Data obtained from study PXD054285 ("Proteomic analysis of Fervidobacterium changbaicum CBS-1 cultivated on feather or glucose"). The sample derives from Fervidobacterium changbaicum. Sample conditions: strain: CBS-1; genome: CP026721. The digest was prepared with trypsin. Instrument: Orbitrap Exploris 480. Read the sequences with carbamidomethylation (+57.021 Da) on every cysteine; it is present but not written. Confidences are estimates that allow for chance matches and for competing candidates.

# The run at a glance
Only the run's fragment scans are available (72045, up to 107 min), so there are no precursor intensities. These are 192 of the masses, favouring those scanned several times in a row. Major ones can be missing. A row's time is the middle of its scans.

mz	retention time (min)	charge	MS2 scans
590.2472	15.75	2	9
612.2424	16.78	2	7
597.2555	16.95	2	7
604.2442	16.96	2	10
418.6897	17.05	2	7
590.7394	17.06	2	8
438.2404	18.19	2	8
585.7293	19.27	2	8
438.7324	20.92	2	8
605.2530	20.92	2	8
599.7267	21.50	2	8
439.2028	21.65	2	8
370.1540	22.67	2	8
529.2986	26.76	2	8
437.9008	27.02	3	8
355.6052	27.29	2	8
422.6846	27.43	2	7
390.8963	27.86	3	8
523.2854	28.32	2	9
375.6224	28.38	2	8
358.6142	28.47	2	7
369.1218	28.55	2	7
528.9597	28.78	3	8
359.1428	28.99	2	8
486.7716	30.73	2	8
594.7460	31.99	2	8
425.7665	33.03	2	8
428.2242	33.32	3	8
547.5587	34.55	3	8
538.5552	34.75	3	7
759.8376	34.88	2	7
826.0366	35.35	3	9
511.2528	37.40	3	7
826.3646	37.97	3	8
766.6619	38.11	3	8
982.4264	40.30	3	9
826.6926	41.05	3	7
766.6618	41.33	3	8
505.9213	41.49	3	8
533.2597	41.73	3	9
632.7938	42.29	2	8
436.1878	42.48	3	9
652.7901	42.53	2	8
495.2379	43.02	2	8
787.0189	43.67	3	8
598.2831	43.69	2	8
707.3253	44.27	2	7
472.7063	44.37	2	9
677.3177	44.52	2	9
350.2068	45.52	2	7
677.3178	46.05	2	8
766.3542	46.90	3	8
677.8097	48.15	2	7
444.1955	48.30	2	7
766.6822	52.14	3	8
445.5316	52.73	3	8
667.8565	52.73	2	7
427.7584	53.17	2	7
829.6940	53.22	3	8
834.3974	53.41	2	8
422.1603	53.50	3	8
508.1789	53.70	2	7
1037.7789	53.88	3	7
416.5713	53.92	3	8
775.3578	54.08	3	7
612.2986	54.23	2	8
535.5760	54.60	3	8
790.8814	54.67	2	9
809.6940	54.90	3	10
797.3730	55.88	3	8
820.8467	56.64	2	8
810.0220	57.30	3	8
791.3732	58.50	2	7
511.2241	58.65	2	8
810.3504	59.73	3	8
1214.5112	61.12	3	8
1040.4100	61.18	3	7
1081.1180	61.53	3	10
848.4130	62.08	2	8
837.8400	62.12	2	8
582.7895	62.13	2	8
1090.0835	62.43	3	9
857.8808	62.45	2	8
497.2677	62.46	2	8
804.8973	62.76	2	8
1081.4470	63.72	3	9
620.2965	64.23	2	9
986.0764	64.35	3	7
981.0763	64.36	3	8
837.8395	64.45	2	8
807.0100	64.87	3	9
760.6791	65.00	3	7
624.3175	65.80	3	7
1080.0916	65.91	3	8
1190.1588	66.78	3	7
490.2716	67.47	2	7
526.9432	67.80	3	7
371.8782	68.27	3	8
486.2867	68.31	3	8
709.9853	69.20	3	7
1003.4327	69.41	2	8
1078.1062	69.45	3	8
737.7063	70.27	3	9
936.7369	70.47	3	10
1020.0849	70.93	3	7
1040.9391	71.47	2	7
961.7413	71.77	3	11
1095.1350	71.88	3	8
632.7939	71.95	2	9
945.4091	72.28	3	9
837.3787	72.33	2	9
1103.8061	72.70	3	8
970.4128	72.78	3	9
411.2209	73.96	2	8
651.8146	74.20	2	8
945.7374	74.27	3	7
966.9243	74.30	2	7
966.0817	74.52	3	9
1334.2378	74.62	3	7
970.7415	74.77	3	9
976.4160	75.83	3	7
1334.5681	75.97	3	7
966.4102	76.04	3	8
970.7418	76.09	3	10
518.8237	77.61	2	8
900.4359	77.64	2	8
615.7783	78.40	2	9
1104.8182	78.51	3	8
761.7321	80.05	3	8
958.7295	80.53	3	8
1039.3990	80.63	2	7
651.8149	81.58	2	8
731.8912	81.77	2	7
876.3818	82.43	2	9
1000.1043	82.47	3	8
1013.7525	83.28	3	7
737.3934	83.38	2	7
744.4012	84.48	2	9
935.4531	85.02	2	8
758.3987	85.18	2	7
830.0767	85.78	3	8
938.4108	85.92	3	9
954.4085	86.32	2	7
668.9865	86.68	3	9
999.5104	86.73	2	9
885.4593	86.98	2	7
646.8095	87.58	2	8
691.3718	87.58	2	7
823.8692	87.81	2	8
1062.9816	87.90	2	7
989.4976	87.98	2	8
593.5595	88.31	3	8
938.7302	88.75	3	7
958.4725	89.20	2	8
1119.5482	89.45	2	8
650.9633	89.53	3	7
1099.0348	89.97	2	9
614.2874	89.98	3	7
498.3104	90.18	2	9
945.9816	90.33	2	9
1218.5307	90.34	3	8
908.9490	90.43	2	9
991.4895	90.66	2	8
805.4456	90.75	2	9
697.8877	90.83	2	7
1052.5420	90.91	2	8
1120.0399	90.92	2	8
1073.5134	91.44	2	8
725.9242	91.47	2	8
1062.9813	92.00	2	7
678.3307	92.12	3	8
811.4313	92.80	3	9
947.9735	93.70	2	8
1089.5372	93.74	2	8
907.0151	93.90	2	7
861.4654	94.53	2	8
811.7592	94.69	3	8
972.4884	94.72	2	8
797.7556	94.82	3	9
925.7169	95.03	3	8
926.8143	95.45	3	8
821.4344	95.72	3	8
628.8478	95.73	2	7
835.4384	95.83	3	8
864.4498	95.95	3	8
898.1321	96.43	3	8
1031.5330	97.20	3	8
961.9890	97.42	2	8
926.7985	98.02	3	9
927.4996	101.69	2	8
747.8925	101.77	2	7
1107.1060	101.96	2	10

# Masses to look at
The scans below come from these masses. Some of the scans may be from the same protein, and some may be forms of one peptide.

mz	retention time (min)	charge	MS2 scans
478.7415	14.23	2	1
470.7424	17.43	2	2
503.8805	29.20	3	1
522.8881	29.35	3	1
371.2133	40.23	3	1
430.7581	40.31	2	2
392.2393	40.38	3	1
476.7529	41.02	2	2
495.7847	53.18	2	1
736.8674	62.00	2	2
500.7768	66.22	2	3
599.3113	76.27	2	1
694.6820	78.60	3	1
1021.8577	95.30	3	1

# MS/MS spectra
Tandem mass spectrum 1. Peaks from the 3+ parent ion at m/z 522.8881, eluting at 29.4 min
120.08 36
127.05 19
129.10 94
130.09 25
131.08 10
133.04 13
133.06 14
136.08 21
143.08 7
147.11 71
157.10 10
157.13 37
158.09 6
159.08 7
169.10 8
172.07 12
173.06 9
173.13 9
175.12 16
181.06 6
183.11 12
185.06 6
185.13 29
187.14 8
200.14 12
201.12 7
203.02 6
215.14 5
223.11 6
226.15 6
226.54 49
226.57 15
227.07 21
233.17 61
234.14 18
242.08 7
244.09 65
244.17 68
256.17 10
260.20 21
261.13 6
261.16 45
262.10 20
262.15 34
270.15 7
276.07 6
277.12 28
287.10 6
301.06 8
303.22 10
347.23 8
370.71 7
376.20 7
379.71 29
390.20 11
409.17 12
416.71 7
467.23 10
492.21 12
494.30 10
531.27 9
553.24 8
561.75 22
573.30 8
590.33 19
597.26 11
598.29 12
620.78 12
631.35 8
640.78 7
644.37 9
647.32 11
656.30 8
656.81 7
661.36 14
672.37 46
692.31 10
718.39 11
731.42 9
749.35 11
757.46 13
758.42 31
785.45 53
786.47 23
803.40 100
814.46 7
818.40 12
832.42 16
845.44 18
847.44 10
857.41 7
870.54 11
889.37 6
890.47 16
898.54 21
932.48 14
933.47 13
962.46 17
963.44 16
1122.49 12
Peptide: GGGDSACDESHFLSK
Certainty: 99%
Competing matches: none close
Source protein: Thioredoxin reductase (trxB, A0ABX5QUB9)
Labelled peaks:
  120.08 imm. F
  129.10 y1-H2O
  130.09 y1-NH3
  133.04 imm. C(cam)
  147.11 y1
  172.07 b3
  234.14 y2
  287.10 b4
  347.23 y3
  494.30 y4
  553.24 y9-NH3++
  561.75 y9++
  597.26 y10++
  631.35 y5
  640.78 y11++
  718.39 y6
  847.44 y7
  962.46 y8
  1122.49 y9

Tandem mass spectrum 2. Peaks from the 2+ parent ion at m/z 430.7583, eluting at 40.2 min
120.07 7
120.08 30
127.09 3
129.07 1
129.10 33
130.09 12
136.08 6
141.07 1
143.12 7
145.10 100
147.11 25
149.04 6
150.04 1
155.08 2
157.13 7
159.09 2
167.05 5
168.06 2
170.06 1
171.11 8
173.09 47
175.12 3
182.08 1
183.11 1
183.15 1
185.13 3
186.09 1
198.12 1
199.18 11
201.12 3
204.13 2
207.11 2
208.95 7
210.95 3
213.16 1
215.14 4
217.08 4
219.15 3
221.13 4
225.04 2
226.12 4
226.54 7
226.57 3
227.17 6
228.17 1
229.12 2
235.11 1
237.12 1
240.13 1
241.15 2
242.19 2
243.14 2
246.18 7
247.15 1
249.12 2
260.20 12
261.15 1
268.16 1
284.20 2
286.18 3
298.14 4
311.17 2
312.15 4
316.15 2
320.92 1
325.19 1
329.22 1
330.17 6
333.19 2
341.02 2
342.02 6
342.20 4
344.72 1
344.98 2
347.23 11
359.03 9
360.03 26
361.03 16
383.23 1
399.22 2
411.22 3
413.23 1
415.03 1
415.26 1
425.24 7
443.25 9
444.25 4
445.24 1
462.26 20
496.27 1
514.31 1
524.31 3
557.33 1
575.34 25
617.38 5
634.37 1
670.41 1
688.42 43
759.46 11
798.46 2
Peptide: TALIDTVK
Certainty: 99%
Competing matches: none close
Source protein: FprA family A-type flavoprotein (CBS1_09745, A0ABX5QU41)
Labelled peaks:
  129.10 y1-H2O
  130.09 y1-NH3
  145.10 a2
  147.11 y1
  155.08 b2-H2O
  157.13 internal-AL-CO
  173.09 b2
  183.11 internal-TV-H2O
  185.13 internal-AL
  199.18 internal-LI-CO
  201.12 internal-TV
  217.08 internal-DT
  227.17 internal-LI
  229.12 internal-ID
  246.18 y2
  268.16 b3-H2O
  286.18 b3
  298.14 internal-DTV-H2O
  312.15 internal-IDT-H2O
  316.15 internal-DTV
  329.22 y3-H2O
  330.17 internal-IDT
  342.20 internal-LID
  344.72 y6++
  347.23 y3
  443.25 internal-LIDT
  444.25 y4-H2O
  462.26 y4
  557.33 y5-H2O
  575.34 y5
  670.41 y6-H2O
  688.42 y6
  759.46 y7

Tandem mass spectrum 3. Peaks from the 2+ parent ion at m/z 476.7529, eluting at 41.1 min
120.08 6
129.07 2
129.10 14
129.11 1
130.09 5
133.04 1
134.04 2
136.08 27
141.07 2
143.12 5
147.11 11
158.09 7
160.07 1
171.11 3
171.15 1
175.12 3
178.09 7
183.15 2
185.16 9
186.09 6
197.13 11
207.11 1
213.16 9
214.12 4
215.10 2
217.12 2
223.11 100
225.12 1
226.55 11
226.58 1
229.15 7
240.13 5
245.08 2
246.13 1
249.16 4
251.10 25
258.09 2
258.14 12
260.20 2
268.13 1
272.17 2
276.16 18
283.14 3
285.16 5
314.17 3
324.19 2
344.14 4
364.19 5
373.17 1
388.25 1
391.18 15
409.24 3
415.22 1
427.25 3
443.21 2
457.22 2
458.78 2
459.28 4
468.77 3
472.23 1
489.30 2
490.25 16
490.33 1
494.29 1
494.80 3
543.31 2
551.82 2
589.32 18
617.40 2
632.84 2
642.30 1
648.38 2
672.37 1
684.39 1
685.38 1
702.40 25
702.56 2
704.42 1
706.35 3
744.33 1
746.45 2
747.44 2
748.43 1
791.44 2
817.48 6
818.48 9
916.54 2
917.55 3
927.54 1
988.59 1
Peptide: SYLVVDEK
Certainty: 99%
Competing matches: none close
Source protein: FprA family A-type flavoprotein (CBS1_09745, A0ABX5QU41)
Labelled peaks:
  129.10 y1-H2O
  130.09 y1-NH3
  136.08 imm. Y
  147.11 y1
  185.16 internal-LV-CO
  213.16 internal-LV
  215.10 internal-VD
  223.11 a2
  245.08 internal-DE
  251.10 b2
  258.14 y2-H2O
  276.16 y2
  314.17 internal-VVD
  344.14 internal-VDE
  364.19 b3
  373.17 y3-H2O
  391.18 y3
  427.25 internal-LVVD
  443.21 internal-VVDE
  490.25 y4
  589.32 y5
  684.39 y6-H2O
  702.40 y6

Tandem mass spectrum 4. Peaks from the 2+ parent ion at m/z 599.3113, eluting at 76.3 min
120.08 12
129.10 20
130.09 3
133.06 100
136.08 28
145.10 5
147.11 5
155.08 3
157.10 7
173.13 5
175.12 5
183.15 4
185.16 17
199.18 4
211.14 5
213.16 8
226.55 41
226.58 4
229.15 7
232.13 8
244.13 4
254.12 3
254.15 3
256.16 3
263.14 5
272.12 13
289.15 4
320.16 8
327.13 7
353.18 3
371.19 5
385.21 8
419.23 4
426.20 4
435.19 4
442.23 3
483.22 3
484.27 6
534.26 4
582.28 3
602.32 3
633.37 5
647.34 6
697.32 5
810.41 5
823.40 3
Peptide: IVDGVYYVGVN
Certainty: 99%
Competing matches: none close
Source protein: FprA family A-type flavoprotein (CBS1_09745, A0ABX5QU41)
Labelled peaks:
  129.10 internal-GV-CO
  133.06 y1
  136.08 imm. Y
  157.10 internal-GV
  185.16 a2
  213.16 b2
  232.13 y2
  256.16 internal-VGV
  263.14 internal-VY
  272.12 y3-NH3
  289.15 y3
  320.16 internal-GVY
  327.13 internal-YY
  371.19 y4-NH3
  385.21 b4
  419.23 internal-YVGV
  426.20 internal-VYY
  435.19 internal-DGVY
  484.27 b5
  534.26 y5-NH3
  647.34 b6
  697.32 y6-NH3
  810.41 b7

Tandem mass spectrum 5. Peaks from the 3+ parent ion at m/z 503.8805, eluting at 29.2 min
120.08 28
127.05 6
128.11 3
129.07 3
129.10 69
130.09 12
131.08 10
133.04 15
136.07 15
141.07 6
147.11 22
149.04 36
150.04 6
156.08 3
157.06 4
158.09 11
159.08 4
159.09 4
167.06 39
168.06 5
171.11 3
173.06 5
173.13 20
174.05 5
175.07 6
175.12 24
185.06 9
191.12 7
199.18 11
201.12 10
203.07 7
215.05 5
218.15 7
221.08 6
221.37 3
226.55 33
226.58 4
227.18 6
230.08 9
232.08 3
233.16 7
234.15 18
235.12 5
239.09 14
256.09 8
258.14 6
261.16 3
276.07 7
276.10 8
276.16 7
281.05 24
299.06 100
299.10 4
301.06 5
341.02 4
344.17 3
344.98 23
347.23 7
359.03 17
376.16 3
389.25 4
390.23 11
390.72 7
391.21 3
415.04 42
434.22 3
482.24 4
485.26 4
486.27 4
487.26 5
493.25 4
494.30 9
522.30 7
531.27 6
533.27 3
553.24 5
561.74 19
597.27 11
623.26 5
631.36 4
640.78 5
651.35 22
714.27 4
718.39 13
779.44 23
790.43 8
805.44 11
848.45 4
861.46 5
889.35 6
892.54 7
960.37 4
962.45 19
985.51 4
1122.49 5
Against scan 1, this peptide measures about 57.02 Da lighter. The peaks in common include that scan's y4, y5, y6, y8, y9, y9++, y10++ and y11++. Shifted by that mass: scan 1's b4 to 230.08 (b3 here).
Peptide: GGDSACDESHFLSK
Certainty: 99%
Competing matches: none close
Source protein: Thioredoxin reductase (trxB, A0ABX5QUB9)
Labelled peaks:
  120.08 imm. F
  129.10 y1-H2O
  130.09 y1-NH3
  133.04 imm. C(cam)
  147.11 y1
  230.08 b3
  234.15 y2
  299.10 b4-H2O
  347.23 y3
  494.30 y4
  553.24 y9-NH3++
  561.74 y9++
  597.27 y10++
  631.36 y5
  640.78 y11++
  718.39 y6
  962.45 y8
  1122.49 y9

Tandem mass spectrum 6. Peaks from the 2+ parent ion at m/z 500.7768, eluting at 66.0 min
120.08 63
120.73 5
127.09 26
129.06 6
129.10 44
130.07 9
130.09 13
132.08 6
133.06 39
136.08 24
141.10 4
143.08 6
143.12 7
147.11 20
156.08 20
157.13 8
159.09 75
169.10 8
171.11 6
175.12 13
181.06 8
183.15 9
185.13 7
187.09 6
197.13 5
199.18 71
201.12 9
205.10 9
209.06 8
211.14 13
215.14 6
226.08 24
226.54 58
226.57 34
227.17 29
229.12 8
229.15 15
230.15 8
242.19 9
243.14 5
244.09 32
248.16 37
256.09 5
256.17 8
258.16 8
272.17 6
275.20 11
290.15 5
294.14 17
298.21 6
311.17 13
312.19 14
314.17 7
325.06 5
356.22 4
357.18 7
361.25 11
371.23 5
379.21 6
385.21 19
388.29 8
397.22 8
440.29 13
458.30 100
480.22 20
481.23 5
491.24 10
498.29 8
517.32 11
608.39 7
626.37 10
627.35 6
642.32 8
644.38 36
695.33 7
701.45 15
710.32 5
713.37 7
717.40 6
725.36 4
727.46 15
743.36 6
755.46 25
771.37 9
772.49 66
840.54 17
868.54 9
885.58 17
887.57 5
Peptide: ENIWPLTK
Certainty: 99%
Competing matches: none close
Source protein: FprA family A-type flavoprotein (CBS1_09745, A0ABX5QU41)
Labelled peaks:
  129.10 y1-H2O
  130.09 y1-NH3
  147.11 y1
  159.09 imm. W
  226.08 b2-H2O
  230.15 y2-H2O
  244.09 b2
  248.16 y2
  312.19 internal-PLT
  361.25 y3
  397.22 internal-IWP
  458.30 y4
  626.37 y5-H2O
  627.35 y5-NH3
  644.38 y5

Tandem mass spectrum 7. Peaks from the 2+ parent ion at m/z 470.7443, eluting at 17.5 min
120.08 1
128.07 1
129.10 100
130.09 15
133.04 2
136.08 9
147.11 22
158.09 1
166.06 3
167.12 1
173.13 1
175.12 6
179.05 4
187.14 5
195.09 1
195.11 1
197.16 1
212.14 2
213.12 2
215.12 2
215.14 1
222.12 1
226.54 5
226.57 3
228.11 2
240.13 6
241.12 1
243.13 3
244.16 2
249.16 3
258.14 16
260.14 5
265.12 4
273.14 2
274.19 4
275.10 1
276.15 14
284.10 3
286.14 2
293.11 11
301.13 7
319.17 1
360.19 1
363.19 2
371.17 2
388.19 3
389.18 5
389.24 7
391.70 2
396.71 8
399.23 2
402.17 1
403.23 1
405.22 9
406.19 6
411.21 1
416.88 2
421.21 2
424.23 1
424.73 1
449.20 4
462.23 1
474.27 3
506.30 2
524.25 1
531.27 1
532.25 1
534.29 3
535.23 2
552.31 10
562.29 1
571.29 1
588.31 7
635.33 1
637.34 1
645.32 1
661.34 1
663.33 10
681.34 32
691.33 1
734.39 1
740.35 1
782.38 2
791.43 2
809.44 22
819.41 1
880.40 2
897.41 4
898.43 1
Peptide: MKEYIEK
Certainty: 99%
Competing matches: none close
Source protein: FprA family A-type flavoprotein (CBS1_09745, A0ABX5QU41)
Labelled peaks:
  129.10 y1-H2O
  130.09 y1-NH3
  136.08 imm. Y
  147.11 y1
  243.13 internal-IE
  258.14 y2-H2O
  260.14 b2
  265.12 internal-EY-CO
  275.10 internal-EY-H2O
  276.15 y2
  293.11 internal-EY
  371.17 b3-H2O
  388.19 internal-EYI-H2O
  389.18 b3
  389.24 y3
  396.71 y6-NH3++
  405.22 y6++
  406.19 internal-EYI
  421.21 internal-KEY
  462.23 p-NH3++
  534.29 y4-H2O
  535.23 b4-NH3
  552.31 y4
  663.33 y5-H2O
  681.34 y5
  791.43 y6-H2O
  809.44 y6

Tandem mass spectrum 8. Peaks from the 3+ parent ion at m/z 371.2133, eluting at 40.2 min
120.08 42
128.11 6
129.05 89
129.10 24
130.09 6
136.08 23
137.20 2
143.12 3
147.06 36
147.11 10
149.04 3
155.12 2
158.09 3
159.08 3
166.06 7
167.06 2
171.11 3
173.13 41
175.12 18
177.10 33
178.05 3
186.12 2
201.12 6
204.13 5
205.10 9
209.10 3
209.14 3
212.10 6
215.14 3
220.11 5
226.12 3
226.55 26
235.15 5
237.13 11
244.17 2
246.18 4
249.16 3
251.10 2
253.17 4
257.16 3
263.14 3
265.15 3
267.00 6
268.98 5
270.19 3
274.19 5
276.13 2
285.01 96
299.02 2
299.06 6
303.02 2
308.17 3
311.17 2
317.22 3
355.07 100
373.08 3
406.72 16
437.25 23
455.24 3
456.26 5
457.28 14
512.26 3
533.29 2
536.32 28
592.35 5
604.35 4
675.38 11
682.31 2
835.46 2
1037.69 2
Peptide: SIVHAFPNVK
Certainty: 98%
Competing matches: none close
Source protein: FprA family A-type flavoprotein (CBS1_09745, A0ABX5QU41)
Labelled peaks:
  120.08 imm. F
  129.10 y1-H2O
  130.09 y1-NH3
  147.11 y1
  173.13 a2
  201.12 b2
  246.18 y2
  308.17 internal-VHA
  311.17 internal-PNV
  406.72 y7++
  437.25 b4
  455.24 internal-VHAF
  456.26 y8++
  457.28 y4
  604.35 y5
  675.38 y6

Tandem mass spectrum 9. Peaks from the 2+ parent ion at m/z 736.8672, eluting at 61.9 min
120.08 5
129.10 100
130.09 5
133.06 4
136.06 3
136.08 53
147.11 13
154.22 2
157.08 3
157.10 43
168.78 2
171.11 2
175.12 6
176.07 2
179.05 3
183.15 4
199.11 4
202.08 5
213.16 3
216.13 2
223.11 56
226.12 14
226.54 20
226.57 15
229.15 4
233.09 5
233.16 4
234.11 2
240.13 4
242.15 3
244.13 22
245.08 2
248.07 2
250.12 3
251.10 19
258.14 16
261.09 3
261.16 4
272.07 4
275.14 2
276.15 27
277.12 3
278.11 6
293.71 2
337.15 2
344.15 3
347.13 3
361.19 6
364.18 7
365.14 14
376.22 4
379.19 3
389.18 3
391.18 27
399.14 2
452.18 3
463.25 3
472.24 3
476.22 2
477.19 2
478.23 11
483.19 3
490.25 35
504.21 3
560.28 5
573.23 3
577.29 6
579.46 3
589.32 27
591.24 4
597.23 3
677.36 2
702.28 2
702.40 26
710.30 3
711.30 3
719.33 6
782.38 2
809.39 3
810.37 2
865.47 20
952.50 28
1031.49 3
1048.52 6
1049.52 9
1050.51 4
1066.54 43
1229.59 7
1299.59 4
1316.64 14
Relative to scan 3, the neutral mass is about 520.23 Da heavier. Shared peaks include scan 3's y1, y2, y3, y4, y5 and y6.
Peptide: GVSYNSYLVVDEK
Certainty: 99%
Competing matches: none close
Source protein: FprA family A-type flavoprotein (CBS1_09745, A0ABX5QU41)
Labelled peaks:
  129.10 a2
  130.09 y1-NH3
  136.08 imm. Y
  147.11 y1
  157.10 b2
  202.08 internal-NS
  213.16 internal-LV
  216.13 a3
  223.11 internal-SY-CO
  226.12 b3-H2O
  233.09 internal-SY-H2O
  244.13 b3
  245.08 internal-DE
  250.12 internal-YN-CO
  251.10 internal-SY
  258.14 y2-H2O
  276.15 y2
  278.11 internal-YN
  347.13 internal-SYN-H2O
  364.18 internal-SYL
  365.14 internal-SYN
  376.22 internal-YLV
  389.18 b4-H2O
  391.18 y3
  452.18 internal-SYNS
  463.25 internal-SYLV
  472.24 y4-H2O
  478.23 internal-NSYL
  490.25 y4
  504.21 b5-NH3
  589.32 y5
  591.24 b6-NH3
  702.40 y6
  865.47 y7
  952.50 y8
  1048.52 y9-H2O
  1066.54 y9
  1229.59 y10
  1316.64 y11

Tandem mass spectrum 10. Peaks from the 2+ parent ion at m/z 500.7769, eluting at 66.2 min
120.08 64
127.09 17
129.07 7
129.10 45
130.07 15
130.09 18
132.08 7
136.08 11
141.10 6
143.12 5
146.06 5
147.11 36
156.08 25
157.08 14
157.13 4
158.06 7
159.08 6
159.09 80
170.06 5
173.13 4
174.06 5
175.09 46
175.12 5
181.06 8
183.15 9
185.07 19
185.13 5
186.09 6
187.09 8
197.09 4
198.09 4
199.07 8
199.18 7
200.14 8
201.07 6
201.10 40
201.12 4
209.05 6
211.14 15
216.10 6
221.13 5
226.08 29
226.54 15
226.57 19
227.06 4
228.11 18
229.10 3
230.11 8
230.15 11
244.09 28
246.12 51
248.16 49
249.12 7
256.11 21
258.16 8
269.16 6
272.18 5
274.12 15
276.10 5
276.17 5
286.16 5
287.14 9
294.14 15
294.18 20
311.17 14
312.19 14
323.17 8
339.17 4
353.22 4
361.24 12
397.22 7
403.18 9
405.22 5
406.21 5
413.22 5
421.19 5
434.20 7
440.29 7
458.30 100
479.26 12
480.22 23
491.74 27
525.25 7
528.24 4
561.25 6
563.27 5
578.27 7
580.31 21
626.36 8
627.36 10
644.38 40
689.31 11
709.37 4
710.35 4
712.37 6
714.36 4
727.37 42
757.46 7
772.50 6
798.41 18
Same precursor as scan 6 and at about the same time. Recurring here: scan 6's b2, y1, y2, y3, y4 and y5.
Peptide: ENIWPLTK
Certainty: 99%
Competing matches: none close
Source protein: FprA family A-type flavoprotein (CBS1_09745, A0ABX5QU41)
Labelled peaks:
  129.10 y1-H2O
  130.09 y1-NH3
  147.11 y1
  159.09 imm. W
  216.10 a2
  226.08 b2-H2O
  227.06 b2-NH3
  230.15 y2-H2O
  244.09 b2
  248.16 y2
  294.18 internal-PLT-H2O
  312.19 internal-PLT
  339.17 b3-H2O
  361.24 y3
  397.22 internal-IWP
  440.29 y4-H2O
  458.30 y4
  525.25 b4-H2O
  626.36 y5-H2O
  644.38 y5
  757.46 y6

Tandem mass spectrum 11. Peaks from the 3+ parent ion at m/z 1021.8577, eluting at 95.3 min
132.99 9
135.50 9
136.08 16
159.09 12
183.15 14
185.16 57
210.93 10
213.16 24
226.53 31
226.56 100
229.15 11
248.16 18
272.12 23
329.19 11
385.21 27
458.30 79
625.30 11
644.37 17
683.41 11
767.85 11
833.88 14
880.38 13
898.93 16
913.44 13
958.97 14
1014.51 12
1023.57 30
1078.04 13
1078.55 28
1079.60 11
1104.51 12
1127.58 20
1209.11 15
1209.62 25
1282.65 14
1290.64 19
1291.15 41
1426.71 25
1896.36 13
Compared with scan 10, the neutral mass is about 2063.01 Da heavier. Shared peaks include scan 10's y2, y4 and y5.
Peptide: IVDGVYYVGVNDRDTHLFENIWPLTK
Certainty: 90%
Competing matches: none close
Source protein: FprA family A-type flavoprotein (CBS1_09745, A0ABX5QU41)
Labelled peaks:
  136.08 imm. Y
  159.09 imm. W
  185.16 a2
  213.16 b2
  248.16 y2
  272.12 internal-VDG
  385.21 b4
  458.30 y4
  644.37 y5
  958.97 b17++
  1078.04 y18++
  1078.55 y18++ isotope
  1127.58 y19++
  1209.11 y20++
  1209.62 y20++ isotope
  1290.64 y21++
  1291.15 y21++ isotope

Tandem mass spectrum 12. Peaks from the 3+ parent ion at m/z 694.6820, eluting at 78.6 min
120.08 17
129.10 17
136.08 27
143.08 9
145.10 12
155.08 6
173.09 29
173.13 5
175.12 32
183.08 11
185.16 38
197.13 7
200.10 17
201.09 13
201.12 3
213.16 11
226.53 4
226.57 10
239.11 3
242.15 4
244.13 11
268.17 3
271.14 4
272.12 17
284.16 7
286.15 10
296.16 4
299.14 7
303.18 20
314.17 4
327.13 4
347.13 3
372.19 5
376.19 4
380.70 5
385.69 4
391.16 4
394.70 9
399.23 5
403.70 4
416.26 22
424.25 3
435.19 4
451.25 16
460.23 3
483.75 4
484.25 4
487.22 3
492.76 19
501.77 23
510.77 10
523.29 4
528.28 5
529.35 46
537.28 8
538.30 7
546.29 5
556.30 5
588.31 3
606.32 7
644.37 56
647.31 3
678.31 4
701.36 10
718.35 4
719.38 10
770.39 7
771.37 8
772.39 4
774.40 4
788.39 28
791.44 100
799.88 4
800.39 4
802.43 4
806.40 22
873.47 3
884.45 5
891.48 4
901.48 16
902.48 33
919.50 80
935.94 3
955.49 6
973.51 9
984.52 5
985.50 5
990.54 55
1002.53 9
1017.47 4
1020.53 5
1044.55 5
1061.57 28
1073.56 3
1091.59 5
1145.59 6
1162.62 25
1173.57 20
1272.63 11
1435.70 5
Relative to scan 4, this peptide measures about 884.42 Da heavier. Shared peaks include that scan's b2. Moved by the same mass: scan 4's y1 to 1017.47 (y8 here), y3 to 1173.57 (y10 here).
Peptide: IVDGVYYVGVNDRDTHLF
Certainty: 85%
Competing matches: none close
Source protein: FprA family A-type flavoprotein (CBS1_09745, A0ABX5QU41)
Labelled peaks:
  120.08 imm. F
  136.08 imm. Y
  185.16 a2
  213.16 b2
  385.69 y6-H2O++
  394.70 y6++
  718.35 y12++
  770.39 y6-H2O
  771.37 y6-NH3
  788.39 y6
  799.88 y13++
  800.39 y13++ isotope
  1017.47 y8
  1173.57 y10
  1272.63 y11
  1435.70 y12

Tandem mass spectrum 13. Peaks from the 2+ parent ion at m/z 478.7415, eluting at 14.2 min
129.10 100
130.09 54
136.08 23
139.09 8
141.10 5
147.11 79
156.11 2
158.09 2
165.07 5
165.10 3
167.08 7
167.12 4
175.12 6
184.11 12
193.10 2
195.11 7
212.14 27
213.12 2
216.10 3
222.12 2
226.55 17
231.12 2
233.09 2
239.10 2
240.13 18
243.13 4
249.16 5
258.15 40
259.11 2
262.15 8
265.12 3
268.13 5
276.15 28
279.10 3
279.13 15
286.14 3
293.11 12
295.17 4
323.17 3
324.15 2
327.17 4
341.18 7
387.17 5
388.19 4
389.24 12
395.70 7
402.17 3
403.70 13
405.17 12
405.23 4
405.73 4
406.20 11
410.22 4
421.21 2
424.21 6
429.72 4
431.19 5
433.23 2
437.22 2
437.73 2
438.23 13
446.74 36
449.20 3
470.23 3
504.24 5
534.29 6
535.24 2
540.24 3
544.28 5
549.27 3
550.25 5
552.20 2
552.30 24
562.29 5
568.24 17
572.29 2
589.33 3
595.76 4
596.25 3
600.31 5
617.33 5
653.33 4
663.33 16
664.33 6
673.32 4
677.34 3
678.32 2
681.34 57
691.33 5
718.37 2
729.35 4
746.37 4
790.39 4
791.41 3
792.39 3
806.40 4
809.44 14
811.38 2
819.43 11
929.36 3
Compared with scan 7, this peptide measures about 15.99 Da heavier. Recurring here: that scan's y1, y2, y3, y4, y5 and y6.
Peptide: M(+15.99)KEYIEK
Certainty: 99%
Competing matches: none close
Source protein: FprA family A-type flavoprotein (CBS1_09745, A0ABX5QU41)
Labelled peaks:
  129.10 y1-H2O
  130.09 y1-NH3
  136.08 imm. Y
  147.11 y1
  212.14 b2-CH4SO
  243.13 internal-IE
  258.15 y2-H2O
  259.11 b2-NH3
  265.12 internal-EY-CO
  276.15 y2
  293.11 internal-EY
  341.18 y5++
  387.17 b3-H2O
  388.19 internal-EYI-H2O
  389.24 y3
  406.20 internal-EYI
  446.74 p-CH4SO++
  470.23 p-NH3++
  504.24 b4-CH4SO
  534.29 y4-H2O
  535.24 internal-EYIE
  540.24 a4
  552.30 y4
  568.24 b4
  617.33 b5-CH4SO
  663.33 y5-H2O
  681.34 y5
  746.37 b6-CH4SO
  809.44 y6

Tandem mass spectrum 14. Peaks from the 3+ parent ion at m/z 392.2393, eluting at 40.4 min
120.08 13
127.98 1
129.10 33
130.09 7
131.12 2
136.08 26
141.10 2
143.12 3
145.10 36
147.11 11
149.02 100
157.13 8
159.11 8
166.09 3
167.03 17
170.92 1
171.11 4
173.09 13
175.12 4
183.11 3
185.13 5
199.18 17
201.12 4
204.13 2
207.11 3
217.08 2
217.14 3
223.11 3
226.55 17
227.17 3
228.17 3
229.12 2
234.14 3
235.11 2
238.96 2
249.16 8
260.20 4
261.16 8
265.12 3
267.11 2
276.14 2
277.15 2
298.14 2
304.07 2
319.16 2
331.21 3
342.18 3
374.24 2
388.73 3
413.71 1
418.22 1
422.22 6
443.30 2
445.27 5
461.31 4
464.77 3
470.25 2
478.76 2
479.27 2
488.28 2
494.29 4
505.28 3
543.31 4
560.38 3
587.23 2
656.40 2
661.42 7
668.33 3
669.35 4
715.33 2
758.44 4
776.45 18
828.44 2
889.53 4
Compared with scan 2, this peptide measures about 314.19 Da heavier. Recurring here: that scan's b2 and y1. Shifted by that mass: that scan's y2 to 560.38 (y5 here), y3 to 661.42 (y6 here), y4 to 776.45 (y7 here), y5 to 889.53 (y8 here).
Peptide: TALIDTVKVSK
Certainty: 99%
Competing matches: none close
Source protein: FprA family A-type flavoprotein (CBS1_09745, A0ABX5QU41)
Labelled peaks:
  129.10 y1-H2O
  130.09 y1-NH3
  145.10 a2
  147.11 y1
  173.09 b2
  234.14 y2
  331.21 y6++
  388.73 y7++
  445.27 y8++
  461.31 y4
  560.38 y5
  661.42 y6
  758.44 y7-H2O
  776.45 y7
  889.53 y8

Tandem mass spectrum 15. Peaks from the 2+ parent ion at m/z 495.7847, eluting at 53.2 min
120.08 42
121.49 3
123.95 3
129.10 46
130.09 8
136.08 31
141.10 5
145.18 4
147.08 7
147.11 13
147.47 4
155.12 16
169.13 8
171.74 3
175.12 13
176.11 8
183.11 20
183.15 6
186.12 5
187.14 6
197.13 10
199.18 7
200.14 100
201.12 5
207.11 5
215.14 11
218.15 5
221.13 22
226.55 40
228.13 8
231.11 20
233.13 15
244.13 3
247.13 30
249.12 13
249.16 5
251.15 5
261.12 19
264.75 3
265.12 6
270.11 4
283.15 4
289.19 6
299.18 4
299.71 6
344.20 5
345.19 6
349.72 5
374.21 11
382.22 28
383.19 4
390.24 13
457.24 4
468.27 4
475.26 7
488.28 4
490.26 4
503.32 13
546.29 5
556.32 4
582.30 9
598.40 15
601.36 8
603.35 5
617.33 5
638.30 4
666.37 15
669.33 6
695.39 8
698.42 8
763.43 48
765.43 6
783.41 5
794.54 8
Peptide: NLPYLTAAK
Certainty: 99%
Competing matches: none close
Source protein: Thioredoxin reductase (trxB, A0ABX5QUB9)
Labelled peaks:
  129.10 y1-H2O
  130.09 y1-NH3
  136.08 imm. Y
  147.11 y1
  200.14 a2
  201.12 y2-NH3
  218.15 y2
  228.13 b2
  244.13 internal-TAA
  289.19 y3
  374.21 internal-LPY
  382.22 y7++
  390.24 y4
  475.26 internal-PYLT
  503.32 y5
  617.33 internal-PYLTAA
  666.37 y6
  763.43 y7

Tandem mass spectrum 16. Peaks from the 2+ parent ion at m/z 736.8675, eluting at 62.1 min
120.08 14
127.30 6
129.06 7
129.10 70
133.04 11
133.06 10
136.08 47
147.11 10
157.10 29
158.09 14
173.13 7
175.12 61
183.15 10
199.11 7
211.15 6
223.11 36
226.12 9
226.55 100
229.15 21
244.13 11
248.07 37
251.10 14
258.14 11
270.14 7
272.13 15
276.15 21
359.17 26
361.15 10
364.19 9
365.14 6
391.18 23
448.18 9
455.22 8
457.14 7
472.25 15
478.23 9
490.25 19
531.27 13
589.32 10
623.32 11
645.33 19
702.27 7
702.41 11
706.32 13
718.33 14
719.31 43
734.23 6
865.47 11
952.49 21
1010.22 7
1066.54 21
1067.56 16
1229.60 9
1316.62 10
Same precursor as scan 9 and at about the same time. The peaks in common include that scan's y4, y5, y6, y7, y8, y9, y10 and y11.
Peptide: GVSYNSYLVVDEK
Certainty: 99%
Competing matches: none close
Source protein: FprA family A-type flavoprotein (CBS1_09745, A0ABX5QU41)
Labelled peaks:
  129.10 a2
  136.08 imm. Y
  147.11 y1
  157.10 b2
  226.12 b3-H2O
  244.13 b3
  258.14 y2-H2O
  276.15 y2
  365.14 internal-SYN
  391.18 y3
  472.25 y4-H2O
  478.23 internal-NSYL
  490.25 y4
  589.32 y5
  702.41 y6
  865.47 y7
  952.49 y8
  1066.54 y9
  1229.60 y10
  1316.62 y11

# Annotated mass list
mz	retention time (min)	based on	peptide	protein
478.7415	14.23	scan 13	M(+15.99)KEYIEK	FprA family A-type flavoprotein (A0ABX5QU41)
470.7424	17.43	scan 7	MKEYIEK	FprA family A-type flavoprotein (A0ABX5QU41)
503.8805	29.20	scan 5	GGDSACDESHFLSK	trxB
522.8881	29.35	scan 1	GGGDSACDESHFLSK	trxB
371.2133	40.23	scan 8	SIVHAFPNVK	FprA family A-type flavoprotein (A0ABX5QU41)
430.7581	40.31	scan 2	TALIDTVK	FprA family A-type flavoprotein (A0ABX5QU41)
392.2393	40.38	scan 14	TALIDTVKVSK	FprA family A-type flavoprotein (A0ABX5QU41)
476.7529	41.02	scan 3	SYLVVDEK	FprA family A-type flavoprotein (A0ABX5QU41)
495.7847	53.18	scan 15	NLPYLTAAK	trxB
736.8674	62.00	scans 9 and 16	GVSYNSYLVVDEK	FprA family A-type flavoprotein (A0ABX5QU41)
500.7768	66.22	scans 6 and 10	ENIWPLTK	FprA family A-type flavoprotein (A0ABX5QU41)
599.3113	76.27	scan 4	IVDGVYYVGVN	FprA family A-type flavoprotein (A0ABX5QU41)
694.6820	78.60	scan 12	IVDGVYYVGVNDRDTHLF	FprA family A-type flavoprotein (A0ABX5QU41)
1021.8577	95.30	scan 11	IVDGVYYVGVNDRDTHLFENIWPLTK	FprA family A-type flavoprotein (A0ABX5QU41)

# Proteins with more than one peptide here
- Scans 1, 5 and 15: 3 peptides of Thioredoxin reductase (trxB, A0ABX5QUB9). These scans cover residues 158-172 and 182-190 of its 311 residues.
- Scans 2, 3, 4, 6, 7, 8, 9, 10, 11, 12, 13, 14 and 16: 10 peptides of FprA family A-type flavoprotein (CBS1_09745, A0ABX5QU41). These scans cover residues 7-63 and 91-100 of its 397 residues.